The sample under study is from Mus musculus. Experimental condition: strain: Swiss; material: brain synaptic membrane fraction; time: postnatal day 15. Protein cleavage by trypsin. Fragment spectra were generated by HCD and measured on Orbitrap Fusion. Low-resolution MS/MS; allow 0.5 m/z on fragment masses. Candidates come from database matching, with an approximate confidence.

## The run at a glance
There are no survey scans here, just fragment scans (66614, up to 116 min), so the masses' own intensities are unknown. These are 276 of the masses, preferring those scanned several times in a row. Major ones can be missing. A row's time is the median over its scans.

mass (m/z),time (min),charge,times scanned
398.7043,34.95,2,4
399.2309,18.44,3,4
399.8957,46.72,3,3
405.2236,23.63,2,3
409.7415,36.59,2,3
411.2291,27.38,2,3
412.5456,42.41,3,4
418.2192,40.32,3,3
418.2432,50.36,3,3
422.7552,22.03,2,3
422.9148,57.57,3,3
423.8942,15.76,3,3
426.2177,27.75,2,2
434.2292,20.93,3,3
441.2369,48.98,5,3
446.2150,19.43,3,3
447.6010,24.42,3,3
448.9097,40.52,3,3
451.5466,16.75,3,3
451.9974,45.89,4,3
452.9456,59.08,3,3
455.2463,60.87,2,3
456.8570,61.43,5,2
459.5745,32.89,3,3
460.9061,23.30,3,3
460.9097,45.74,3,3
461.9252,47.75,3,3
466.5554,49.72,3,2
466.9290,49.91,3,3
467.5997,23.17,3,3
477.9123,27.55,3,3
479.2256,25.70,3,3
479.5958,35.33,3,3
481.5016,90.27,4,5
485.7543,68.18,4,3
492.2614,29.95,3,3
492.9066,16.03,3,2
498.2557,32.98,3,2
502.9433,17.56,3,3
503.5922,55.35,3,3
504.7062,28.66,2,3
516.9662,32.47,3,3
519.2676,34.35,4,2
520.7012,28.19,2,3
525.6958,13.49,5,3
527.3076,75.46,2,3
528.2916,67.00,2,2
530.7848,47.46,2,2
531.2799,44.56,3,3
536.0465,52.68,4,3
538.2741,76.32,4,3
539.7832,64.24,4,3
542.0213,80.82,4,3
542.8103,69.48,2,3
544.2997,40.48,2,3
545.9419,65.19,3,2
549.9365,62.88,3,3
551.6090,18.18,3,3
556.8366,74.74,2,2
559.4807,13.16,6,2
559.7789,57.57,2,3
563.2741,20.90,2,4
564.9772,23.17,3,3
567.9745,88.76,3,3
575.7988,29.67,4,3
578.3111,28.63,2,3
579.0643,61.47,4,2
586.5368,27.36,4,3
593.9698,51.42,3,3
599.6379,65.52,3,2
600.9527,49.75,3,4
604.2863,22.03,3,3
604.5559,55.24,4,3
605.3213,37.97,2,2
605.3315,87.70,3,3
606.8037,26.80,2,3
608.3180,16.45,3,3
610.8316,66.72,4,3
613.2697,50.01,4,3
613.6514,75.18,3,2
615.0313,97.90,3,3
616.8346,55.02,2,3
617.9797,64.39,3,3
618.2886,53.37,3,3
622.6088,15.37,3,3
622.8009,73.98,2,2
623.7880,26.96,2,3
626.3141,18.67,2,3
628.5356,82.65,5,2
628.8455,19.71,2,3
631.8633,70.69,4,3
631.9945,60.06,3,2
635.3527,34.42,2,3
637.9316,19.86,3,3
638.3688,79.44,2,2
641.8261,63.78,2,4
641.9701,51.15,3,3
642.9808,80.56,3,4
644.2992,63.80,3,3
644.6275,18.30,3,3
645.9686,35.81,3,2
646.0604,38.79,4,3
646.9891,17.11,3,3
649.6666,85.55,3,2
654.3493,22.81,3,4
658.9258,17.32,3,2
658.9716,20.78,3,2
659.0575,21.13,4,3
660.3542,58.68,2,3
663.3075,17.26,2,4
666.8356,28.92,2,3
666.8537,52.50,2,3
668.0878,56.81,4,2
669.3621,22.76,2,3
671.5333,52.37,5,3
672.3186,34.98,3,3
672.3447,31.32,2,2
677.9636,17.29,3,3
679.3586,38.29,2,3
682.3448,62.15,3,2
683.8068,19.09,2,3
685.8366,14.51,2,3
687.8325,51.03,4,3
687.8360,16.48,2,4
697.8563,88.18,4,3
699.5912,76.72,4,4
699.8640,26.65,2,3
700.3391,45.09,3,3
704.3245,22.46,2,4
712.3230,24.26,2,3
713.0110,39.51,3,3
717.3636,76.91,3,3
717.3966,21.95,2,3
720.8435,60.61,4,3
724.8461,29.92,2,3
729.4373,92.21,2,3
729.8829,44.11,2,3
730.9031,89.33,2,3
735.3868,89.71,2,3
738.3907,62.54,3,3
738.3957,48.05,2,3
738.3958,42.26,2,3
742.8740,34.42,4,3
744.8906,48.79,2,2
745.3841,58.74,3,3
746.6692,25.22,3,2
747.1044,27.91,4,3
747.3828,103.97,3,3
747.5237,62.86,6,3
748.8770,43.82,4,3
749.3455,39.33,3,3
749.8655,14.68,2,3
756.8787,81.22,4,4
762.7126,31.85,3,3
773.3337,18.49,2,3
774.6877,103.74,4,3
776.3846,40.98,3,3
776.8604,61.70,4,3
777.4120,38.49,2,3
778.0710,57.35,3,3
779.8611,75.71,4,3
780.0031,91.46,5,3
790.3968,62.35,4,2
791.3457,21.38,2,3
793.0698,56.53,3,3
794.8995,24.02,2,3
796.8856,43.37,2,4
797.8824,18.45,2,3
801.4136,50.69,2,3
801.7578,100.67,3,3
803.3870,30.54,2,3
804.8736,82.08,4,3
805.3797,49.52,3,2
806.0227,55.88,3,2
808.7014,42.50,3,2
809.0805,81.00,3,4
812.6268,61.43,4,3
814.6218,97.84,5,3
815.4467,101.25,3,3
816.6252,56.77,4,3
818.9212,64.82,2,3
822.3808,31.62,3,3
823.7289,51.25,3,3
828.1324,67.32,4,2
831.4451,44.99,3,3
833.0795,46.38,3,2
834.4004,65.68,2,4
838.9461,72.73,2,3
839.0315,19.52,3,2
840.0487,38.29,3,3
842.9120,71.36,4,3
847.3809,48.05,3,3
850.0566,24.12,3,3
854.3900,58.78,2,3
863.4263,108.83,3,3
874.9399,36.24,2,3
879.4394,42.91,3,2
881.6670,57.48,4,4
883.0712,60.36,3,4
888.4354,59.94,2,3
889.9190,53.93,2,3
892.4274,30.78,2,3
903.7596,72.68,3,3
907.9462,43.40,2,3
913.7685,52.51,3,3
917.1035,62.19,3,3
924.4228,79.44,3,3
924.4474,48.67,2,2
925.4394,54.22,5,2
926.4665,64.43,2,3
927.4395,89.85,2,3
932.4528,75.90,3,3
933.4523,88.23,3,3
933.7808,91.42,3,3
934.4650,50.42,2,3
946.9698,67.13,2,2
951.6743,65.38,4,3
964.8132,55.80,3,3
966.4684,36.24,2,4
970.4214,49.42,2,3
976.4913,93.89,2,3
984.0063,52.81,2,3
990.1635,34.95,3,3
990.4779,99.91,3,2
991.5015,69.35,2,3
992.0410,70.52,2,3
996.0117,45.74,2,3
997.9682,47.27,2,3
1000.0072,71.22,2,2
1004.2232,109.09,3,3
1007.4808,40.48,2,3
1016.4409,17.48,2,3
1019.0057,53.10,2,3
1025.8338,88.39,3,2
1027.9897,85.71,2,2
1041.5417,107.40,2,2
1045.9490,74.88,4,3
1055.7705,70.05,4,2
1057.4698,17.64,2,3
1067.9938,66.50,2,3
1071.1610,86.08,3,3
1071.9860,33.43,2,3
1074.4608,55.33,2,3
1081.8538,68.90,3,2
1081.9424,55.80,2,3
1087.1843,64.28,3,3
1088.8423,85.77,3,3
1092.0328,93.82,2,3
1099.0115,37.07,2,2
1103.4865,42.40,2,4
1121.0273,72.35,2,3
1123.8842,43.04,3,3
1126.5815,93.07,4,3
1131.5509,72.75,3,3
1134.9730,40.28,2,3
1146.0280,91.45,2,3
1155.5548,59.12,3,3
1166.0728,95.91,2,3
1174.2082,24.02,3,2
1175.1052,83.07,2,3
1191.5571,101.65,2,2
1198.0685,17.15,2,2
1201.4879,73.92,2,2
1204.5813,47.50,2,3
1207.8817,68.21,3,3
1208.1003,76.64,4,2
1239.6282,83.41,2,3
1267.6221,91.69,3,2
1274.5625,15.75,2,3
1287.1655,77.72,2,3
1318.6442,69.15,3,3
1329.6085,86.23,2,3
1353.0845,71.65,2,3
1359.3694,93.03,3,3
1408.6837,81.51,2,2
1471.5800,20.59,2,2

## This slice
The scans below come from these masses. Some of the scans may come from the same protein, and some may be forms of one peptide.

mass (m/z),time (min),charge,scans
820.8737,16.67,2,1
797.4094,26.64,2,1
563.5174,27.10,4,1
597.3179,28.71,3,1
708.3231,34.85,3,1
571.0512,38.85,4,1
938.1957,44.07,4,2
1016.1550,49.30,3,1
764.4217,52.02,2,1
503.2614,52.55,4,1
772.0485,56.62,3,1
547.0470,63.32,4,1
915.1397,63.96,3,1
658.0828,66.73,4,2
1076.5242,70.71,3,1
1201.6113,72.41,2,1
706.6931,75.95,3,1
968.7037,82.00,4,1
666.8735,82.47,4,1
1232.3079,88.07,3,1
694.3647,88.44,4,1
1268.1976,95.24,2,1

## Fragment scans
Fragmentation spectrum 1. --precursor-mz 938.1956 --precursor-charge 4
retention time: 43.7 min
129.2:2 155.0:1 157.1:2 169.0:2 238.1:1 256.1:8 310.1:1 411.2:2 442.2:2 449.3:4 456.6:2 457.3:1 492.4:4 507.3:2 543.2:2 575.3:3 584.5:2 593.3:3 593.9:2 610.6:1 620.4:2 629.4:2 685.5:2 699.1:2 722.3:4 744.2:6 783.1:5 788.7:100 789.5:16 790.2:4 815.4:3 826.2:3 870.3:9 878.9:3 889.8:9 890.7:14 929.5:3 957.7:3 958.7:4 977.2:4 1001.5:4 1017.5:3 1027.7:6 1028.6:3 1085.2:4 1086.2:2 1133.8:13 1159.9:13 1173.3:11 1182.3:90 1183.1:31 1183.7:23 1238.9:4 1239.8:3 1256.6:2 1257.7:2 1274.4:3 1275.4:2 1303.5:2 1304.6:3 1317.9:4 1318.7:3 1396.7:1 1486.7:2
Proposed peptide: ATTPASTANSDVSAIPPDTPSKEDNEGFVKGTDTSNK [90%]
Labelled peaks:
* 129.2 = y1-18
* 256.1 = b3-18
* 442.2 = b5
* 449.3 = y4
* 699.1 = y13^2+
* 722.3 = y7
* 788.7 = y22^3+
* 815.4 = b9
* 826.2 = y23^3+
* 878.9 = y25^3+
* 890.7 = b19-18^2+
* 977.2 = y18^2+
* 1017.5 = b11
* 1027.7 = y19^2+
* 1085.2 = y20^2+
* 1133.8 = y21^2+
* 1159.9 = y34^3+
* 1173.3 = y22-18^2+
* 1182.3 = y22^2+
* 1238.9 = y23^2+
* 1317.9 = y25^2+

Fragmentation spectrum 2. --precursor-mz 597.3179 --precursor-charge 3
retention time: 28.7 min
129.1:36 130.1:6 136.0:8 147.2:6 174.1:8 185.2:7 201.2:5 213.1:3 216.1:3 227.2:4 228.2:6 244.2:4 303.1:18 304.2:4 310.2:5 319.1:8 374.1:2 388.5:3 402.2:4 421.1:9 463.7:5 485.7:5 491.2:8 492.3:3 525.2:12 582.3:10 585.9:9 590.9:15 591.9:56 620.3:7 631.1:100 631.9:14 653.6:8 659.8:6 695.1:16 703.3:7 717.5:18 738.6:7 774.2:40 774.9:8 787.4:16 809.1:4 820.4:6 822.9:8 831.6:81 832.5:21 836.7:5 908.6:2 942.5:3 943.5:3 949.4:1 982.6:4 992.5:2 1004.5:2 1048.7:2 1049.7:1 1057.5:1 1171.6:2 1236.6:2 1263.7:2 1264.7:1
Proposed peptide: KDLQTRVESLESQTR [99%]
Labelled peaks:
* 216.1 = a2
* 227.2 = b2-17
* 244.2 = b2
* 421.1 = b7^2+
* 485.7 = b8^2+
* 491.2 = y4
* 492.3 = y4 iso1
* 525.2 = y9^2+
* 585.9 = b10^2+
* 620.3 = y5
* 653.6 = y11^2+
* 717.5 = y12^2+
* 774.2 = y13^2+
* 820.4 = y7
* 822.9 = y14-17^2+ or y14-18^2+
* 831.6 = y14^2+
* 949.4 = y8
* 1057.5 = b9

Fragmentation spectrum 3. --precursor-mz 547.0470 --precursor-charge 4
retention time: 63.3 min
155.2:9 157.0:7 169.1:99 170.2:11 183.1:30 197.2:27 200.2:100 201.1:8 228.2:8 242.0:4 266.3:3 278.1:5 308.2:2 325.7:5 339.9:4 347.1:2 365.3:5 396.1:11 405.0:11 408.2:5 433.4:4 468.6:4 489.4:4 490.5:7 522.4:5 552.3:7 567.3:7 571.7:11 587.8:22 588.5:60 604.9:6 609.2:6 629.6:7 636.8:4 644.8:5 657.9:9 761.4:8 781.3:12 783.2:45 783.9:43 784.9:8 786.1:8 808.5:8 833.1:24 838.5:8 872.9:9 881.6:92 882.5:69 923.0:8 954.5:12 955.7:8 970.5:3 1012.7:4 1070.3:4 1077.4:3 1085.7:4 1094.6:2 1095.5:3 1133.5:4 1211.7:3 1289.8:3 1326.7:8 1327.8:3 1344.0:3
Proposed peptide: NLPVPVYLRPLDEKDASMK [99%]
Labelled peaks:
* 183.1 = y3^2+
* 200.2 = a2
* 228.2 = b2
* 278.1 = y2
* 347.1 = y3-18
* 365.3 = y3
* 396.1 = a4
* 405.0 = y7^2+
* 567.3 = y10^2+
* 588.5 = y15^3+
* 783.2 = b7 or y13^2+
* 808.5 = y7
* 833.1 = y14^2+
* 872.9 = y15-17^2+ or y15-18^2+
* 881.6 = y15^2+
* 954.5 = b17^2+
* 1133.5 = y10

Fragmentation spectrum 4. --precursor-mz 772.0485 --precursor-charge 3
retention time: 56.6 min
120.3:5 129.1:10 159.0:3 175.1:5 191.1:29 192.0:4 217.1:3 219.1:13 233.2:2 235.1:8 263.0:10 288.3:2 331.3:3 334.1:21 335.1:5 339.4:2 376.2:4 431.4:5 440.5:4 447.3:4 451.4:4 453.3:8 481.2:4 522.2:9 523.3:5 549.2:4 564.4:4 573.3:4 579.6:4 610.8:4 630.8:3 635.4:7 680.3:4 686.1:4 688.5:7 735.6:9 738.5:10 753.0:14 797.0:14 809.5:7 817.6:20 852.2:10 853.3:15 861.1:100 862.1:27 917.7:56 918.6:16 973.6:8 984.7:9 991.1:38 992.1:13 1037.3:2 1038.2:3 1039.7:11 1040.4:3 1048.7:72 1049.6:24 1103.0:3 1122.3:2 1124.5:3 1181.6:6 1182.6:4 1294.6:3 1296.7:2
Proposed peptide: AFDFLSEETEASLASRREQK [99%]
Labelled peaks:
* 129.1 = y1-18
* 191.1 = a2
* 219.1 = b2
* 334.1 = b3
* 481.2 = b4
* 573.3 = y10^2+
* 688.5 = y12^2+
* 753.0 = y13^2+
* 817.6 = y14^2+
* 852.2 = y15-18^2+
* 861.1 = y15^2+
* 917.7 = y16^2+
* 991.1 = y17^2+
* 1039.7 = y18-18^2+
* 1040.4 = b9
* 1048.7 = y18^2+
* 1122.3 = y19^2+

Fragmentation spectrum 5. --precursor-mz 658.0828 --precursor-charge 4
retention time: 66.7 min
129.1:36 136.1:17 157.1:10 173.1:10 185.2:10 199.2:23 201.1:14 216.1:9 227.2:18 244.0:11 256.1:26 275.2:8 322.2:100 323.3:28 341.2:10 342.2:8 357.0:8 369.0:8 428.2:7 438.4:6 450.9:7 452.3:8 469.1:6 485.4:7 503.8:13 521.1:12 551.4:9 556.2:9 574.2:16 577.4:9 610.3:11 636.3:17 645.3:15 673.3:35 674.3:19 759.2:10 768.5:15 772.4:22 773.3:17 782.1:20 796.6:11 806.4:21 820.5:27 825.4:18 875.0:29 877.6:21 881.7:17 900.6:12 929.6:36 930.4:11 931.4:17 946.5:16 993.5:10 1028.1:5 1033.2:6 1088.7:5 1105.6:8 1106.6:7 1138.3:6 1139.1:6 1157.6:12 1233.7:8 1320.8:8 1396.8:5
Proposed peptide: TRDGGSVVGASVFYKDIAGLDTEGSK [99%]
Labelled peaks:
* 129.1 = y1-18
* 136.1 = imm Y
* 216.1 = b4^2+ or y2-18
* 244.0 = b5^2+
* 450.9 = b10^2+
* 469.1 = b5-18
* 521.1 = y5
* 556.2 = b6-18
* 574.2 = b6
* 577.4 = y16^3+
* 636.3 = y6
* 645.3 = a7
* 673.3 = b7
* 674.3 = b7 iso1
* 772.4 = b8 or y14^2+
* 806.4 = y8
* 820.5 = b16^2+
* 900.6 = b10
* 929.6 = y18^2+
* 1088.7 = y11-17
* 1233.7 = y12 or b13

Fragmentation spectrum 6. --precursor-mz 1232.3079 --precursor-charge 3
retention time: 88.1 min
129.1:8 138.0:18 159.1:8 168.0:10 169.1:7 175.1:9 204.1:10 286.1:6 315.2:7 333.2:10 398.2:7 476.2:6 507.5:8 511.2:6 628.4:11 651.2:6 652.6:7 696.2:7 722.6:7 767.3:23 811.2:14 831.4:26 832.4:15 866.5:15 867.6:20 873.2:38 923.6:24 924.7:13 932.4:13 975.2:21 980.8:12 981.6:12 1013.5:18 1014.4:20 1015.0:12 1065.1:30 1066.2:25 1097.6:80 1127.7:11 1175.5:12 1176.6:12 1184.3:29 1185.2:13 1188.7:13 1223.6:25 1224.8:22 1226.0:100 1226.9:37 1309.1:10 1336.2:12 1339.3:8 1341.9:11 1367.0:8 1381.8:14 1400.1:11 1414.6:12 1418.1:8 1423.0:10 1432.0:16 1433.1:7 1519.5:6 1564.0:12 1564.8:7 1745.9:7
Proposed peptide: ERPISLGIFPLPAGDGLLTPDTQKGGETPGSEQWK selected as M+3 [98%]
Labelled peaks:
* 129.1 = y1-18
* 159.1 = imm W
* 286.1 = b2
* 315.2 = y2-18
* 333.2 = y2
* 507.5 = b9^2+
* 652.6 = y12^2+
* 811.2 = b16^2+
* 831.4 = y7
* 832.4 = y7 iso1
* 866.5 = b8
* 867.6 = b17^2+
* 873.2 = y16^2+
* 923.6 = y17^2+
* 932.4 = y8
* 980.8 = y28^3+
* 1013.5 = b9
* 1065.1 = y20^2+
* 1175.5 = y11
* 1188.7 = y34^3+
* 1223.6 = b11
* 1224.8 = b11 iso1
* 1414.6 = y13-17
* 1564.0 = b15
* 1564.8 = b15 iso1

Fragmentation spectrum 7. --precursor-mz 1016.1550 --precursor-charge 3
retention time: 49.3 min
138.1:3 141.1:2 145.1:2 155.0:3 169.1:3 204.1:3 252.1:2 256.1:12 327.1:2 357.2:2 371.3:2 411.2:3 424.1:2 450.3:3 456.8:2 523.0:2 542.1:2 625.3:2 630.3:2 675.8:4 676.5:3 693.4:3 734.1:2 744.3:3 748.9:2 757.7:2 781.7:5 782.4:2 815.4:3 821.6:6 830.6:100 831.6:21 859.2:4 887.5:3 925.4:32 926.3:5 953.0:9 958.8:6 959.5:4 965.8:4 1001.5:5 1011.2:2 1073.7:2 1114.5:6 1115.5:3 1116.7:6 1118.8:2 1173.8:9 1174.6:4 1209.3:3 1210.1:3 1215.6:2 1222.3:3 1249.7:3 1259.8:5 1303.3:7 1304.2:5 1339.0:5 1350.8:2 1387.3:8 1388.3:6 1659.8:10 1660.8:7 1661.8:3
Compared with scan 1, this peptide measures about 703.31 Da lighter. The peaks in common include scan 1's b9. Moved by the same mass, divided by the ion's charge: that scan's y22^2+ to 830.6 (y15^2+ here), y25^2+ to 965.8 (y18^2+ here), y34^3+ to 925.4 (y27^3+ here).
Proposed peptide: ATTPASTANSDVSAIPPDTPSKEDNEGFVK [90%]
Labelled peaks:
* 145.1 = a2
* 155.0 = b2-18
* 256.1 = b3-18
* 371.3 = b4
* 450.3 = y4
* 630.3 = b7
* 693.4 = y6
* 815.4 = b9
* 821.6 = y15-18^2+
* 830.6 = y15^2+
* 925.4 = y27^3+
* 953.0 = y28-18^3+
* 965.8 = y18^2+
* 1173.8 = y22^2+
* 1209.3 = y23^2+
* 1249.7 = y11
* 1259.8 = y24^2+
* 1303.3 = y25^2+
* 1350.8 = y12
* 1387.3 = y27^2+
* 1659.8 = y15
* 1660.8 = y15 iso1

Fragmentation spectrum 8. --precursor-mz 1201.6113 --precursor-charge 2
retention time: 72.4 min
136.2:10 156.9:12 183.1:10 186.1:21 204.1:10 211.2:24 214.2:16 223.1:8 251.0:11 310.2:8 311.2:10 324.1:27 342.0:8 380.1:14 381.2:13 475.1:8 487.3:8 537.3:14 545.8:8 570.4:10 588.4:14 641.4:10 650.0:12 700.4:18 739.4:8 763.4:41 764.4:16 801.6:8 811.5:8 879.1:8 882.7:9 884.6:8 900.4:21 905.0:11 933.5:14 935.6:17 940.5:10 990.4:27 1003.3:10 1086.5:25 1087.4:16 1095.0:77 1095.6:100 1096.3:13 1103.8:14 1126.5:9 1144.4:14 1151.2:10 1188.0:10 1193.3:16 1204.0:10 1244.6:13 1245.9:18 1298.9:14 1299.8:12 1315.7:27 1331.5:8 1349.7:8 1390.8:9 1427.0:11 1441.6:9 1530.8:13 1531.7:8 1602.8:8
Proposed peptide: NVPILYTASQACLQHPDVAAYK [99%]
Labelled peaks:
* 136.2 = imm Y
* 186.1 = a2
* 214.2 = b2
* 310.2 = y2
* 311.2 = b3
* 381.2 = y3
* 537.3 = b5
* 700.4 = b6
* 763.4 = y7
* 764.4 = y7 iso1
* 900.4 = y8
* 933.5 = y17^2+
* 1095.0 = y20^2+
* 1244.6 = y11
* 1315.7 = y12
* 1530.8 = y14
* 1531.7 = y14 iso1

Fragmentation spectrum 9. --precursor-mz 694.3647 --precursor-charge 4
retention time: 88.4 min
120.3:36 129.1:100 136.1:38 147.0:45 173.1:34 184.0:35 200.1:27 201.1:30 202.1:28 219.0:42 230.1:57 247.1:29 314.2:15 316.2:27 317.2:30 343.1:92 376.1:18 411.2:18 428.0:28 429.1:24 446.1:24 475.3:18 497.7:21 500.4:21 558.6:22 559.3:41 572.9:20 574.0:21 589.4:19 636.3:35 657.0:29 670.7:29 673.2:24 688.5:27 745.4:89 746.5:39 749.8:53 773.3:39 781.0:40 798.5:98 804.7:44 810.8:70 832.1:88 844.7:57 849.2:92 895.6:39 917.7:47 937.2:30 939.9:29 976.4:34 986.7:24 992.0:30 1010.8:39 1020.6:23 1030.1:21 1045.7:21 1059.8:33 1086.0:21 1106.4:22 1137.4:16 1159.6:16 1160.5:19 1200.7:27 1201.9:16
Proposed peptide: NDLIAKVDELTCEKDVLQGELEAVK selected as M+2 [98%]
Labelled peaks:
* 129.1 = y1-18
* 147.0 = y1
* 230.1 = b2
* 317.2 = y3
* 343.1 = b3
* 559.3 = y5
* 688.5 = y6
* 745.4 = y7
* 746.5 = y7 iso1
* 773.3 = y21^3+
* 781.0 = y14^2+
* 810.8 = y22^3+
* 844.7 = b15^2+
* 986.7 = y9
* 1059.8 = y19^2+
* 1159.6 = y21^2+
* 1200.7 = y11
* 1201.9 = y11 iso1

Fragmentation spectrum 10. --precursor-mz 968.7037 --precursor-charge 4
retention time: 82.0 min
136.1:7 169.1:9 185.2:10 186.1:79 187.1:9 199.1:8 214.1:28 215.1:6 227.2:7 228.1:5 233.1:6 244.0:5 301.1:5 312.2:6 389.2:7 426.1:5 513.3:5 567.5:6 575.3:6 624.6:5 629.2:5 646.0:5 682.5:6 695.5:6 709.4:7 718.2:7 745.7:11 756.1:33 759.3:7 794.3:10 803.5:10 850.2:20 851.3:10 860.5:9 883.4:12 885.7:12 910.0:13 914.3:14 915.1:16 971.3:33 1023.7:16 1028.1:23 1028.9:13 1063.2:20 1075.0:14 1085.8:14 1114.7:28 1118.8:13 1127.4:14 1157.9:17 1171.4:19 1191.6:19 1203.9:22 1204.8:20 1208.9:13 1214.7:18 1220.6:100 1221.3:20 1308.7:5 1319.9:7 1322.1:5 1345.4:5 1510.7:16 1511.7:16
Proposed peptide: NVSTESGENEEKSEVQAIIESTPELDMDKDLSGYK [98%]
Labelled peaks:
* 136.1 = imm Y
* 186.1 = a2
* 214.1 = b2
* 301.1 = b3
* 567.5 = y5
* 682.5 = y6
* 756.1 = y13^2+
* 850.2 = y15^2+
* 910.0 = b17^2+
* 971.3 = y17^2+
* 1063.2 = y19^2+
* 1085.8 = y29^3+
* 1114.7 = y30^3+
* 1127.4 = y20^2+
* 1157.9 = y31^3+
* 1171.4 = y10
* 1191.6 = y32^3+
* 1220.6 = y33^3+
* 1510.7 = y13
* 1511.7 = y13 iso1

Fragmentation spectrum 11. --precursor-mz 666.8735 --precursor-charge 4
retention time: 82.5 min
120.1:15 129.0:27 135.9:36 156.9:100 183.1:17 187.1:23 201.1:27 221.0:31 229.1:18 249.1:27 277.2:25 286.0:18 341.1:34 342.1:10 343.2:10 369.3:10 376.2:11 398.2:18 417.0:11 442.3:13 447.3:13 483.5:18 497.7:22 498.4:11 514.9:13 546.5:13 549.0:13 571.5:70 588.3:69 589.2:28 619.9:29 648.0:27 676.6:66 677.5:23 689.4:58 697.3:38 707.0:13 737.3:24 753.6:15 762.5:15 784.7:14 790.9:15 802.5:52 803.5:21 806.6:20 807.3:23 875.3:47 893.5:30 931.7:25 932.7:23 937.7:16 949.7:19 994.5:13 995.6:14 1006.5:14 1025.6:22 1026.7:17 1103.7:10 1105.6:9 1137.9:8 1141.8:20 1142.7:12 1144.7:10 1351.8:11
Proposed peptide: KERPISLGIFPLPAGDGLLTPDTQK selected as M+1 [90%]
Labelled peaks:
* 120.1 = imm F
* 376.2 = y3
* 497.7 = b9^2+
* 571.5 = b10^2+
* 588.3 = y5
* 589.2 = y5 iso1
* 619.9 = b11^2+
* 676.6 = b12^2+
* 689.4 = y6
* 802.5 = y7
* 803.5 = y7 iso1
* 806.6 = b7-18
* 875.3 = b17^2+
* 931.7 = b18^2+
* 994.5 = b9
* 1141.8 = b10
* 1142.7 = b10 iso1
* 1144.7 = y11 or b22^2+
* 1351.8 = b12

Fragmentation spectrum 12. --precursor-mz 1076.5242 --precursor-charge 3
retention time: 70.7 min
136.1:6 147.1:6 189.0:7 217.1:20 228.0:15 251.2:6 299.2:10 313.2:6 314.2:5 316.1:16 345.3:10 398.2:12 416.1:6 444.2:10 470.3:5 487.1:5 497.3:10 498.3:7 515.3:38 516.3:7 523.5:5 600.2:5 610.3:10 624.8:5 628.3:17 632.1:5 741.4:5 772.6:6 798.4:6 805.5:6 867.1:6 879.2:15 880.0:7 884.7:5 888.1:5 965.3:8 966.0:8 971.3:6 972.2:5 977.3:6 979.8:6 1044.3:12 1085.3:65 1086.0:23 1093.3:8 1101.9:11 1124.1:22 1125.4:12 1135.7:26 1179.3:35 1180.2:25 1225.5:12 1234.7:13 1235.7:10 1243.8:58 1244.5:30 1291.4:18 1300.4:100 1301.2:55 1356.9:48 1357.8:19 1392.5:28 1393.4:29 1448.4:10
Proposed peptide: SEVQAIIESTPELDMDKDLSGYKGSSTPTK selected as M+1 [99%]
Labelled peaks:
* 136.1 = imm Y
* 147.1 = y1
* 189.0 = a2
* 217.1 = b2
* 316.1 = b3
* 345.3 = y3
* 416.1 = a4
* 444.2 = b4
* 487.1 = a5
* 497.3 = b5-18
* 515.3 = b5
* 600.2 = a6
* 610.3 = b6-18
* 628.3 = b6
* 741.4 = b7
* 805.5 = y8
* 867.1 = y24^3+
* 971.3 = y27^3+
* 1085.3 = y20^2+
* 1101.9 = b20^2+
* 1135.7 = y21^2+
* 1179.3 = y22^2+
* 1225.5 = y12
* 1234.7 = y23-18^2+
* 1243.8 = y23^2+
* 1300.4 = y24^2+
* 1356.9 = y25^2+
* 1392.5 = y26^2+

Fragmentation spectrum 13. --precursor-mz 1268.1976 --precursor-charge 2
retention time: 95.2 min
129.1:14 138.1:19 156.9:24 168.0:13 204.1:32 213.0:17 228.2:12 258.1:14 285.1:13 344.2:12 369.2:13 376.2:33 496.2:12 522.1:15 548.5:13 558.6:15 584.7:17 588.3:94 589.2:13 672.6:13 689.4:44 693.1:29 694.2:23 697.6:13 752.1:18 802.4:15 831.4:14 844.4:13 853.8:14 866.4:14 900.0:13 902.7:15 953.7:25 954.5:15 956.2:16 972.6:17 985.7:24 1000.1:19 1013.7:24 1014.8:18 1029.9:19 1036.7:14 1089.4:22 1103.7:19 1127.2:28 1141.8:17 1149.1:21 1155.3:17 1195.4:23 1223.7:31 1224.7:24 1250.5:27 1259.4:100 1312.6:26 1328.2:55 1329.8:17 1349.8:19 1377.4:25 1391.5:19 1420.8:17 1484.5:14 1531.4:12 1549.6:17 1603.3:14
Proposed peptide: ERPISLGIFPLPAGDGLLTPDTQK [90%]
Labelled peaks:
* 129.1 = y1-18
* 258.1 = a2 or y2-17
* 376.2 = y3
* 496.2 = b4
* 588.3 = y5
* 589.2 = y5 iso1
* 689.4 = y6
* 802.4 = y7
* 866.4 = b8
* 972.6 = y9
* 1013.7 = b9
* 1014.8 = b9 iso1
* 1223.7 = b11
* 1224.7 = b11 iso1
* 1259.4 = precursor-18^2+
* 1312.6 = y13

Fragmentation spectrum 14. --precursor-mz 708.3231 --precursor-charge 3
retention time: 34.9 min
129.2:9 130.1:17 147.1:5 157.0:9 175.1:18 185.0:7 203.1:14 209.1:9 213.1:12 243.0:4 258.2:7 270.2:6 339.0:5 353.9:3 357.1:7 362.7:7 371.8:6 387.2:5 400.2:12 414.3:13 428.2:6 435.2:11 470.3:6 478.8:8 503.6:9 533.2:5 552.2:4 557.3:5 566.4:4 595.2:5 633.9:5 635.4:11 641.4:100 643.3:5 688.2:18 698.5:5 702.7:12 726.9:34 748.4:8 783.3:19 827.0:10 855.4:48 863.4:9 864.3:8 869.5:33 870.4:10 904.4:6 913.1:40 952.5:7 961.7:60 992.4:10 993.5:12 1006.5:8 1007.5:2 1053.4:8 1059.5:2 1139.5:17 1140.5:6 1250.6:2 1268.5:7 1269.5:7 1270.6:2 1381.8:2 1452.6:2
Proposed peptide: HAEEKFIEFEDSQEQEK [99%]
Labelled peaks:
* 129.2 = y1-18
* 130.1 = y1-17
* 147.1 = y1
* 209.1 = b2
* 258.2 = y2-18
* 371.8 = b6^2+
* 387.2 = y3-17
* 428.2 = b7^2+
* 533.2 = y4
* 557.3 = b9-18^2+
* 566.4 = b9^2+
* 595.2 = b5
* 643.3 = y5-18
* 688.2 = b11^2+
* 702.7 = precursor-18^3+
* 748.4 = y6
* 855.4 = b7
* 863.4 = y7
* 992.4 = y8
* 993.5 = y16^2+
* 1139.5 = y9
* 1140.5 = y9 iso1
* 1250.6 = y10-18
* 1268.5 = y10
* 1269.5 = y10 iso1
* 1381.8 = y11

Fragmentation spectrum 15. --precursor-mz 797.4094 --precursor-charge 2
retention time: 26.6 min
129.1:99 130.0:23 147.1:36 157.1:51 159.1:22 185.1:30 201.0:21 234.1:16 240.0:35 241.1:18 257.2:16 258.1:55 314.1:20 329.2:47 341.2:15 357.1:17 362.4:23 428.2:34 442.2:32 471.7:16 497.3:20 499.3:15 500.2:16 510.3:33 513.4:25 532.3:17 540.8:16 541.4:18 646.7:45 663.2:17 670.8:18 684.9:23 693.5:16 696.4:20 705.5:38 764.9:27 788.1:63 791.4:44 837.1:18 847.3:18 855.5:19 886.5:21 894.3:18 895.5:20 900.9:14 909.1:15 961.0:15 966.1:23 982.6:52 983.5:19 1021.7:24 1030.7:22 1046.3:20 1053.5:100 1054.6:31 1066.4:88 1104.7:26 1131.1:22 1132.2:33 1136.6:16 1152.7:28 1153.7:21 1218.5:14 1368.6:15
Proposed peptide: IAEQVASFQEEKSK [99%]
Labelled peaks:
* 129.1 = y1-18
* 147.1 = y1
* 157.1 = a2
* 185.1 = b2
* 234.1 = y2
* 314.1 = b3
* 442.2 = b4
* 513.4 = a5
* 541.4 = b5
* 705.5 = y12^2+
* 788.1 = precursor-18^2+
* 895.5 = y7
* 982.6 = y8
* 983.5 = y8 iso1
* 1053.5 = y9
* 1054.6 = y9 iso1
* 1152.7 = y10
* 1153.7 = y10 iso1

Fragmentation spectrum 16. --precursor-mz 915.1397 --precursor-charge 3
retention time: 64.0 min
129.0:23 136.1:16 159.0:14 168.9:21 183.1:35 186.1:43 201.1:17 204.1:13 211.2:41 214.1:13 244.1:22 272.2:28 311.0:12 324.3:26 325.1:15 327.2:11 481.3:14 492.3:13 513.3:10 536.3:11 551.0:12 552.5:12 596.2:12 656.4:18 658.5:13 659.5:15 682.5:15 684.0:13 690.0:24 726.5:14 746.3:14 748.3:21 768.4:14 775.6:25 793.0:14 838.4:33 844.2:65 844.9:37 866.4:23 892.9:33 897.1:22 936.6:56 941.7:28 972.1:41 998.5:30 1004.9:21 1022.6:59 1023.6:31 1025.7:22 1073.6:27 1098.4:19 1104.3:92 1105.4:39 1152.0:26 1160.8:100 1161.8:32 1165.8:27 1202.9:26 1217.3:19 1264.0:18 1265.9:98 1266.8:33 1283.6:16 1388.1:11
Compared with scan 8, the neutral mass is about 341.19 Da heavier. Recurring here: scan 8's b2 and b3. Moved by the same mass, divided by the ion's charge: scan 8's y20^2+ to 1265.9 (y23^2+ here).
Proposed peptide: NVPILYTASQACLQHPDVAAYKANR [90%]
Labelled peaks:
* 136.1 = imm Y
* 186.1 = a2
* 214.1 = b2
* 272.2 = y2-17
* 311.0 = b3
* 682.5 = b6-18 or y19^3+
* 844.2 = y23^3+
* 892.9 = y16^2+
* 936.6 = y17^2+
* 941.7 = b9-18
* 972.1 = y18^2+
* 1022.6 = y19^2+
* 1104.3 = y20^2+ or y10
* 1160.8 = y21^2+
* 1217.3 = y22^2+
* 1265.9 = y23^2+

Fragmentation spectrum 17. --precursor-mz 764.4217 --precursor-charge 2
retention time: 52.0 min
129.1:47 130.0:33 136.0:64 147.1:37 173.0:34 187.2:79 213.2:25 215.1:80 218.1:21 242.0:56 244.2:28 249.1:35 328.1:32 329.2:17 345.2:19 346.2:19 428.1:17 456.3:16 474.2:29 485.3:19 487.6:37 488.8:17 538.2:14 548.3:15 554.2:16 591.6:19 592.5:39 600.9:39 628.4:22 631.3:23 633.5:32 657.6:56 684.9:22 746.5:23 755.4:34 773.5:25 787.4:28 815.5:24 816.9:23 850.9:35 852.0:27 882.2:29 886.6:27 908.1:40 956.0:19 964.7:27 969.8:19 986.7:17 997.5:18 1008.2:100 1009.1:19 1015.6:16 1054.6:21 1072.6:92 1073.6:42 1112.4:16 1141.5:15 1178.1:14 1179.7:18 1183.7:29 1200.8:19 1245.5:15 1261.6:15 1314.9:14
Proposed peptide: DVLQGELEAVKQAK [99%]
Labelled peaks:
* 129.1 = y1-18
* 147.1 = y1
* 187.2 = a2
* 215.1 = b2
* 218.1 = y2
* 328.1 = b3
* 346.2 = y3
* 428.1 = a4
* 456.3 = b4 or y4-18
* 474.2 = y4
* 600.9 = y11^2+
* 657.6 = y12^2+
* 773.5 = y7
* 886.6 = y8
* 1015.6 = y9
* 1054.6 = b10 or y10-18
* 1072.6 = y10
* 1073.6 = y10 iso1
* 1200.8 = y11

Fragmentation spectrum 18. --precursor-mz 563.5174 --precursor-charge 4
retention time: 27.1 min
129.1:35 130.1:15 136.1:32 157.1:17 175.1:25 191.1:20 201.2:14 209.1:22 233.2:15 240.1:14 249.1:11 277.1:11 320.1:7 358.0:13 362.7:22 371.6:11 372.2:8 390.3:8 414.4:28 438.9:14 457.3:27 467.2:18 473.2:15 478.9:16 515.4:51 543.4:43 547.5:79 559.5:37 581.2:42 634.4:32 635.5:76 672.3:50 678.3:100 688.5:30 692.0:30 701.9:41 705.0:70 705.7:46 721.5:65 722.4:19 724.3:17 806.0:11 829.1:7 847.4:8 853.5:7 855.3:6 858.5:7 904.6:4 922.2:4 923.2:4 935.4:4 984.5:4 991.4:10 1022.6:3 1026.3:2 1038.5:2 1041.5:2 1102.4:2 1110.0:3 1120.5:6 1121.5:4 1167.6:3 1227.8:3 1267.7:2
Relative to scan 14, the neutral mass is about 128.09 Da heavier. The peaks in common include scan 14's b2, b6^2+, b7 and b11^2+. Shifted by that mass: scan 14's y7 to 991.4 (y8 here), y8 to 1120.5 (y9 here), y9 to 1267.7 (y10 here).
Proposed peptide: HAEEKFIEFEDSQEQEKK [99%]
Labelled peaks:
* 129.1 = y1-18
* 191.1 = b2-18
* 209.1 = b2
* 320.1 = b3-18
* 371.6 = b6^2+
* 438.9 = y7^2+
* 467.2 = b4
* 634.4 = y10^2+
* 688.5 = b11^2+
* 705.7 = y17^3+
* 724.3 = b6-18
* 829.1 = y13^2+
* 855.3 = b7
* 858.5 = y7-18
* 984.5 = b8
* 991.4 = y8
* 1102.4 = y9-18
* 1120.5 = y9
* 1121.5 = y9 iso1
* 1267.7 = y10

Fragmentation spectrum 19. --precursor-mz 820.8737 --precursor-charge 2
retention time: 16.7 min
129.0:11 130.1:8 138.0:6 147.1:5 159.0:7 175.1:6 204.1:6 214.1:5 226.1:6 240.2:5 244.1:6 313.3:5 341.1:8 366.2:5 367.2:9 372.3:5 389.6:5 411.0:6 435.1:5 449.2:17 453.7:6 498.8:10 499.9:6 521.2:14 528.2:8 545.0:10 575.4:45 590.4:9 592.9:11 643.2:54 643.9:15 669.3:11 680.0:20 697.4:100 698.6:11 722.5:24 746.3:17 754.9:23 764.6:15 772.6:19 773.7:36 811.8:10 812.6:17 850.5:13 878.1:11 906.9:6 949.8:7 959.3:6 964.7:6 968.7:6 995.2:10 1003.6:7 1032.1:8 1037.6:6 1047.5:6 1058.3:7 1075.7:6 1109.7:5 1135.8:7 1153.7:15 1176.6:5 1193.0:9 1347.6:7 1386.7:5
Proposed peptide: EDNEGFVKGTDTSNK [99%]
Labelled peaks:
* 129.0 = y1-18
* 147.1 = y1
* 244.1 = y2-17
* 341.1 = b3-18
* 449.2 = y4
* 528.2 = b5-17
* 545.0 = b5
* 722.5 = y7
* 811.8 = precursor-18^2+
* 850.5 = y8
* 959.3 = b9-17
* 1135.8 = y11-18
* 1153.7 = y11

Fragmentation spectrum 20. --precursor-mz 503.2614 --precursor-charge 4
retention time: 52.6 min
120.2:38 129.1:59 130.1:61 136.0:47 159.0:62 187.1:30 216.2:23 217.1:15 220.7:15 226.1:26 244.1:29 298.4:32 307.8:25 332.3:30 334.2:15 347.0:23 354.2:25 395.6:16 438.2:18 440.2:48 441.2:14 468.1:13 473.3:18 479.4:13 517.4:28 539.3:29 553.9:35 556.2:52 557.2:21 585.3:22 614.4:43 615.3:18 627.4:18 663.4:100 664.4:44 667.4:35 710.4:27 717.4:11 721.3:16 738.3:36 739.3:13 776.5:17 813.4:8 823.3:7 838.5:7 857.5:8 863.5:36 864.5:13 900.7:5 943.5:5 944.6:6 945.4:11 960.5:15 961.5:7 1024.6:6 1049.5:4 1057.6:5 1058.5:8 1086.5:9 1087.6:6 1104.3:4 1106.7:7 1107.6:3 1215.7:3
Proposed peptide: EDGRVQAFGWSLPQKYK selected as M+1 [99%]
Labelled peaks:
* 120.2 = imm F
* 129.1 = y1-18
* 136.0 = imm Y
* 159.0 = imm W
* 332.3 = y5^2+
* 438.2 = y3
* 440.2 = b4-18
* 441.2 = b4-18 iso1
* 539.3 = b5-18
* 553.9 = y9^2+
* 627.4 = y10^2+ or y16^3+
* 663.4 = y5
* 664.4 = y5 iso1
* 667.4 = b6-18
* 738.3 = b7-18
* 739.3 = b7-18 iso1
* 776.5 = y6
* 863.5 = y7
* 864.5 = y7 iso1
* 943.5 = b9-17
* 960.5 = b9
* 961.5 = b9 iso1
* 1049.5 = y8
* 1106.7 = y9
* 1107.6 = y9 iso1
* 1215.7 = b11-18

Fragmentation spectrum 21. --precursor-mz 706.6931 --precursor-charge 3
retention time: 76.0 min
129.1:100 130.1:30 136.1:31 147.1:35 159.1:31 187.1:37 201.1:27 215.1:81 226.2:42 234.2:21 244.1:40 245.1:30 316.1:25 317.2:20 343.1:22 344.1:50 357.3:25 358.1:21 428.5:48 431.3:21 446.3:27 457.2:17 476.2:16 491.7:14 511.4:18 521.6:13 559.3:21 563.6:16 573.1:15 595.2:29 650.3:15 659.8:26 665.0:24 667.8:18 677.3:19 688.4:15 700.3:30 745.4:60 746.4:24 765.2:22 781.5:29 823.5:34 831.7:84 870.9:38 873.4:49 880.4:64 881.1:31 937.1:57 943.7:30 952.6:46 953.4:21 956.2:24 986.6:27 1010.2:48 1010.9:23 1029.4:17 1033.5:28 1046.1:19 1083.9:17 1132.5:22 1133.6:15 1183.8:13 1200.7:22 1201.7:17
Proposed peptide: VDELTCEKDVLQGELEAVK [99%]
Labelled peaks:
* 129.1 = y1-18
* 147.1 = y1
* 159.1 = y3^2+
* 187.1 = a2
* 215.1 = b2
* 316.1 = a3
* 317.2 = y3
* 344.1 = b3
* 446.3 = y4
* 457.2 = b4
* 559.3 = y5
* 665.0 = y12^2+
* 688.4 = y6
* 745.4 = y7
* 746.4 = y7 iso1
* 831.7 = y15^2+
* 873.4 = y8
* 937.1 = b17^2+
* 952.6 = y17^2+
* 986.6 = b18^2+ or y9
* 1010.2 = y18^2+
* 1033.5 = b9
* 1132.5 = b10
* 1133.6 = b10 iso1
* 1200.7 = y11
* 1201.7 = y11 iso1

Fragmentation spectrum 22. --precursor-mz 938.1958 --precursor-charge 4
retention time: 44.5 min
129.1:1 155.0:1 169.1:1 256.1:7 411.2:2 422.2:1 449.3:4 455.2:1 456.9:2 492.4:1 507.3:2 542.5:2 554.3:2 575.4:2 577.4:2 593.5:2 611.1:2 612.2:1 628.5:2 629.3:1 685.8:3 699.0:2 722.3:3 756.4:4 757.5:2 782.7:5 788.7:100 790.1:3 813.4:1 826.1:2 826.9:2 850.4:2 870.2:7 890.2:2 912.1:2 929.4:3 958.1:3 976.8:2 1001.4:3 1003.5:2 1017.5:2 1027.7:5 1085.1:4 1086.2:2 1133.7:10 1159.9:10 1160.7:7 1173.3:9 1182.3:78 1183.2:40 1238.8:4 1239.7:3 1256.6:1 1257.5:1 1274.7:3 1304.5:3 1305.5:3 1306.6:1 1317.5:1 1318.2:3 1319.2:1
Same precursor as scan 1. Recurring here: that scan's y7, y19^2+, y20^2+, y21^2+, y22^2+, y22^3+, y23^2+ and y34^3+.
Proposed peptide: ATTPASTANSDVSAIPPDTPSKEDNEGFVKGTDTSNK [90%]
Labelled peaks:
* 256.1 = b3-18
* 449.3 = y4
* 722.3 = y7
* 788.7 = y22^3+
* 912.1 = y26^3+
* 1027.7 = y19^2+
* 1085.1 = y20^2+
* 1133.7 = y21^2+
* 1159.9 = y34^3+
* 1173.3 = y22-18^2+
* 1182.3 = y22^2+
* 1238.8 = y23^2+
* 1274.7 = b14

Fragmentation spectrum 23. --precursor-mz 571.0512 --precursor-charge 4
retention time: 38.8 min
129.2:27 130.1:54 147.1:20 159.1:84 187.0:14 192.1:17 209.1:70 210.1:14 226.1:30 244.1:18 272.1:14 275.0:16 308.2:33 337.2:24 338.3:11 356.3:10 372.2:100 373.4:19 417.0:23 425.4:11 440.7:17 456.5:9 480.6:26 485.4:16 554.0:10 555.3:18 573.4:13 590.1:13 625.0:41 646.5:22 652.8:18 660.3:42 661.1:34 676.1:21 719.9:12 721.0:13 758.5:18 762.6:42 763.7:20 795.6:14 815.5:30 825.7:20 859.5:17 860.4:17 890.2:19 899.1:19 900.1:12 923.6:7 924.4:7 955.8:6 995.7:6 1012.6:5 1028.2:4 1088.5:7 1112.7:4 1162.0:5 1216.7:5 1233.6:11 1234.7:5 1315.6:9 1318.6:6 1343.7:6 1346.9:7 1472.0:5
Proposed peptide: AHVQKEDGRVQAFGWSLPQK [99%]
Labelled peaks:
* 129.2 = y1-18
* 130.1 = y1-17
* 147.1 = y1
* 159.1 = imm W
* 209.1 = b2
* 308.2 = b3
* 372.2 = y3
* 373.4 = y3 iso1
* 417.0 = b11^3+
* 440.7 = b12^3+
* 485.4 = y4
* 555.3 = y5-17
* 625.0 = b11^2+
* 660.3 = b12^2+
* 758.5 = y6
* 762.6 = b14^2+
* 815.5 = y7
* 859.5 = y15^2+
* 899.1 = b16^2+
* 923.6 = y16^2+
* 955.8 = b17^2+
* 1028.2 = y18-18^2+

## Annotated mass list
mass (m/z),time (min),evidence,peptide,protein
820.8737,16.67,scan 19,EDNEGFVKGTDTSNK,Spag9
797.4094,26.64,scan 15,IAEQVASFQEEKSK,Ctnna1
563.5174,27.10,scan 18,HAEEKFIEFEDSQEQEKK,Spag9
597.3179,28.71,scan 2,KDLQTRVESLESQTR,Spag9
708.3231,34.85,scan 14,HAEEKFIEFEDSQEQEK,Spag9
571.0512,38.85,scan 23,AHVQKEDGRVQAFGWSLPQK,Spag9
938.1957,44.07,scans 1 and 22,ATTPASTANSDVSAIPPDTPSKEDNEGFVKGTDTSNK,Spag9
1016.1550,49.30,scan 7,ATTPASTANSDVSAIPPDTPSKEDNEGFVK,Spag9
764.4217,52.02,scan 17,DVLQGELEAVKQAK,Spag9
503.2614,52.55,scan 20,EDGRVQAFGWSLPQKYK selected as M+1,Spag9
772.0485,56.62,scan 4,AFDFLSEETEASLASRREQK,Spag9
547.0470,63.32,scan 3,NLPVPVYLRPLDEKDASMK,Spag9
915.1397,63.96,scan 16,NVPILYTASQACLQHPDVAAYKANR,Ctnna1
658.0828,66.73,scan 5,TRDGGSVVGASVFYKDIAGLDTEGSK,Spag9
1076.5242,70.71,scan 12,SEVQAIIESTPELDMDKDLSGYKGSSTPTK selected as M+1,Spag9
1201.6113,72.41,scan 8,NVPILYTASQACLQHPDVAAYK,Ctnna1
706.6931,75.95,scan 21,VDELTCEKDVLQGELEAVK,Spag9
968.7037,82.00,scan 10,NVSTESGENEEKSEVQAIIESTPELDMDKDLSGYK,Spag9
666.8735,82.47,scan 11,KERPISLGIFPLPAGDGLLTPDTQK selected as M+1,Spag9
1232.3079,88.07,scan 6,ERPISLGIFPLPAGDGLLTPDTQKGGETPGSEQWK selected as M+3,Spag9
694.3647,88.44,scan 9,NDLIAKVDELTCEKDVLQGELEAVK selected as M+2,Spag9
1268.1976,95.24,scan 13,ERPISLGIFPLPAGDGLLTPDTQK,Spag9

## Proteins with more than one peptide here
- Scans 1, 2, 3, 4, 5, 6, 7, 9, 10, 11, 12, 13, 14, 17, 18, 19, 20, 21, 22 and 23: 19 peptides of C-Jun-amino-terminal kinase-interacting protein 4 (Spag9, Q58A65). These scans cover residues 98-129, 198-233, 274-310, 327-368, 432-459, 606-625, 634-655, 668-686 and 700-725 of its 1321 residues.
- Scans 8, 15 and 16: 3 peptides of Catenin alpha-1 (Ctnna1, P26231). These scans cover residues 217-241 and 684-697 of its 906 residues.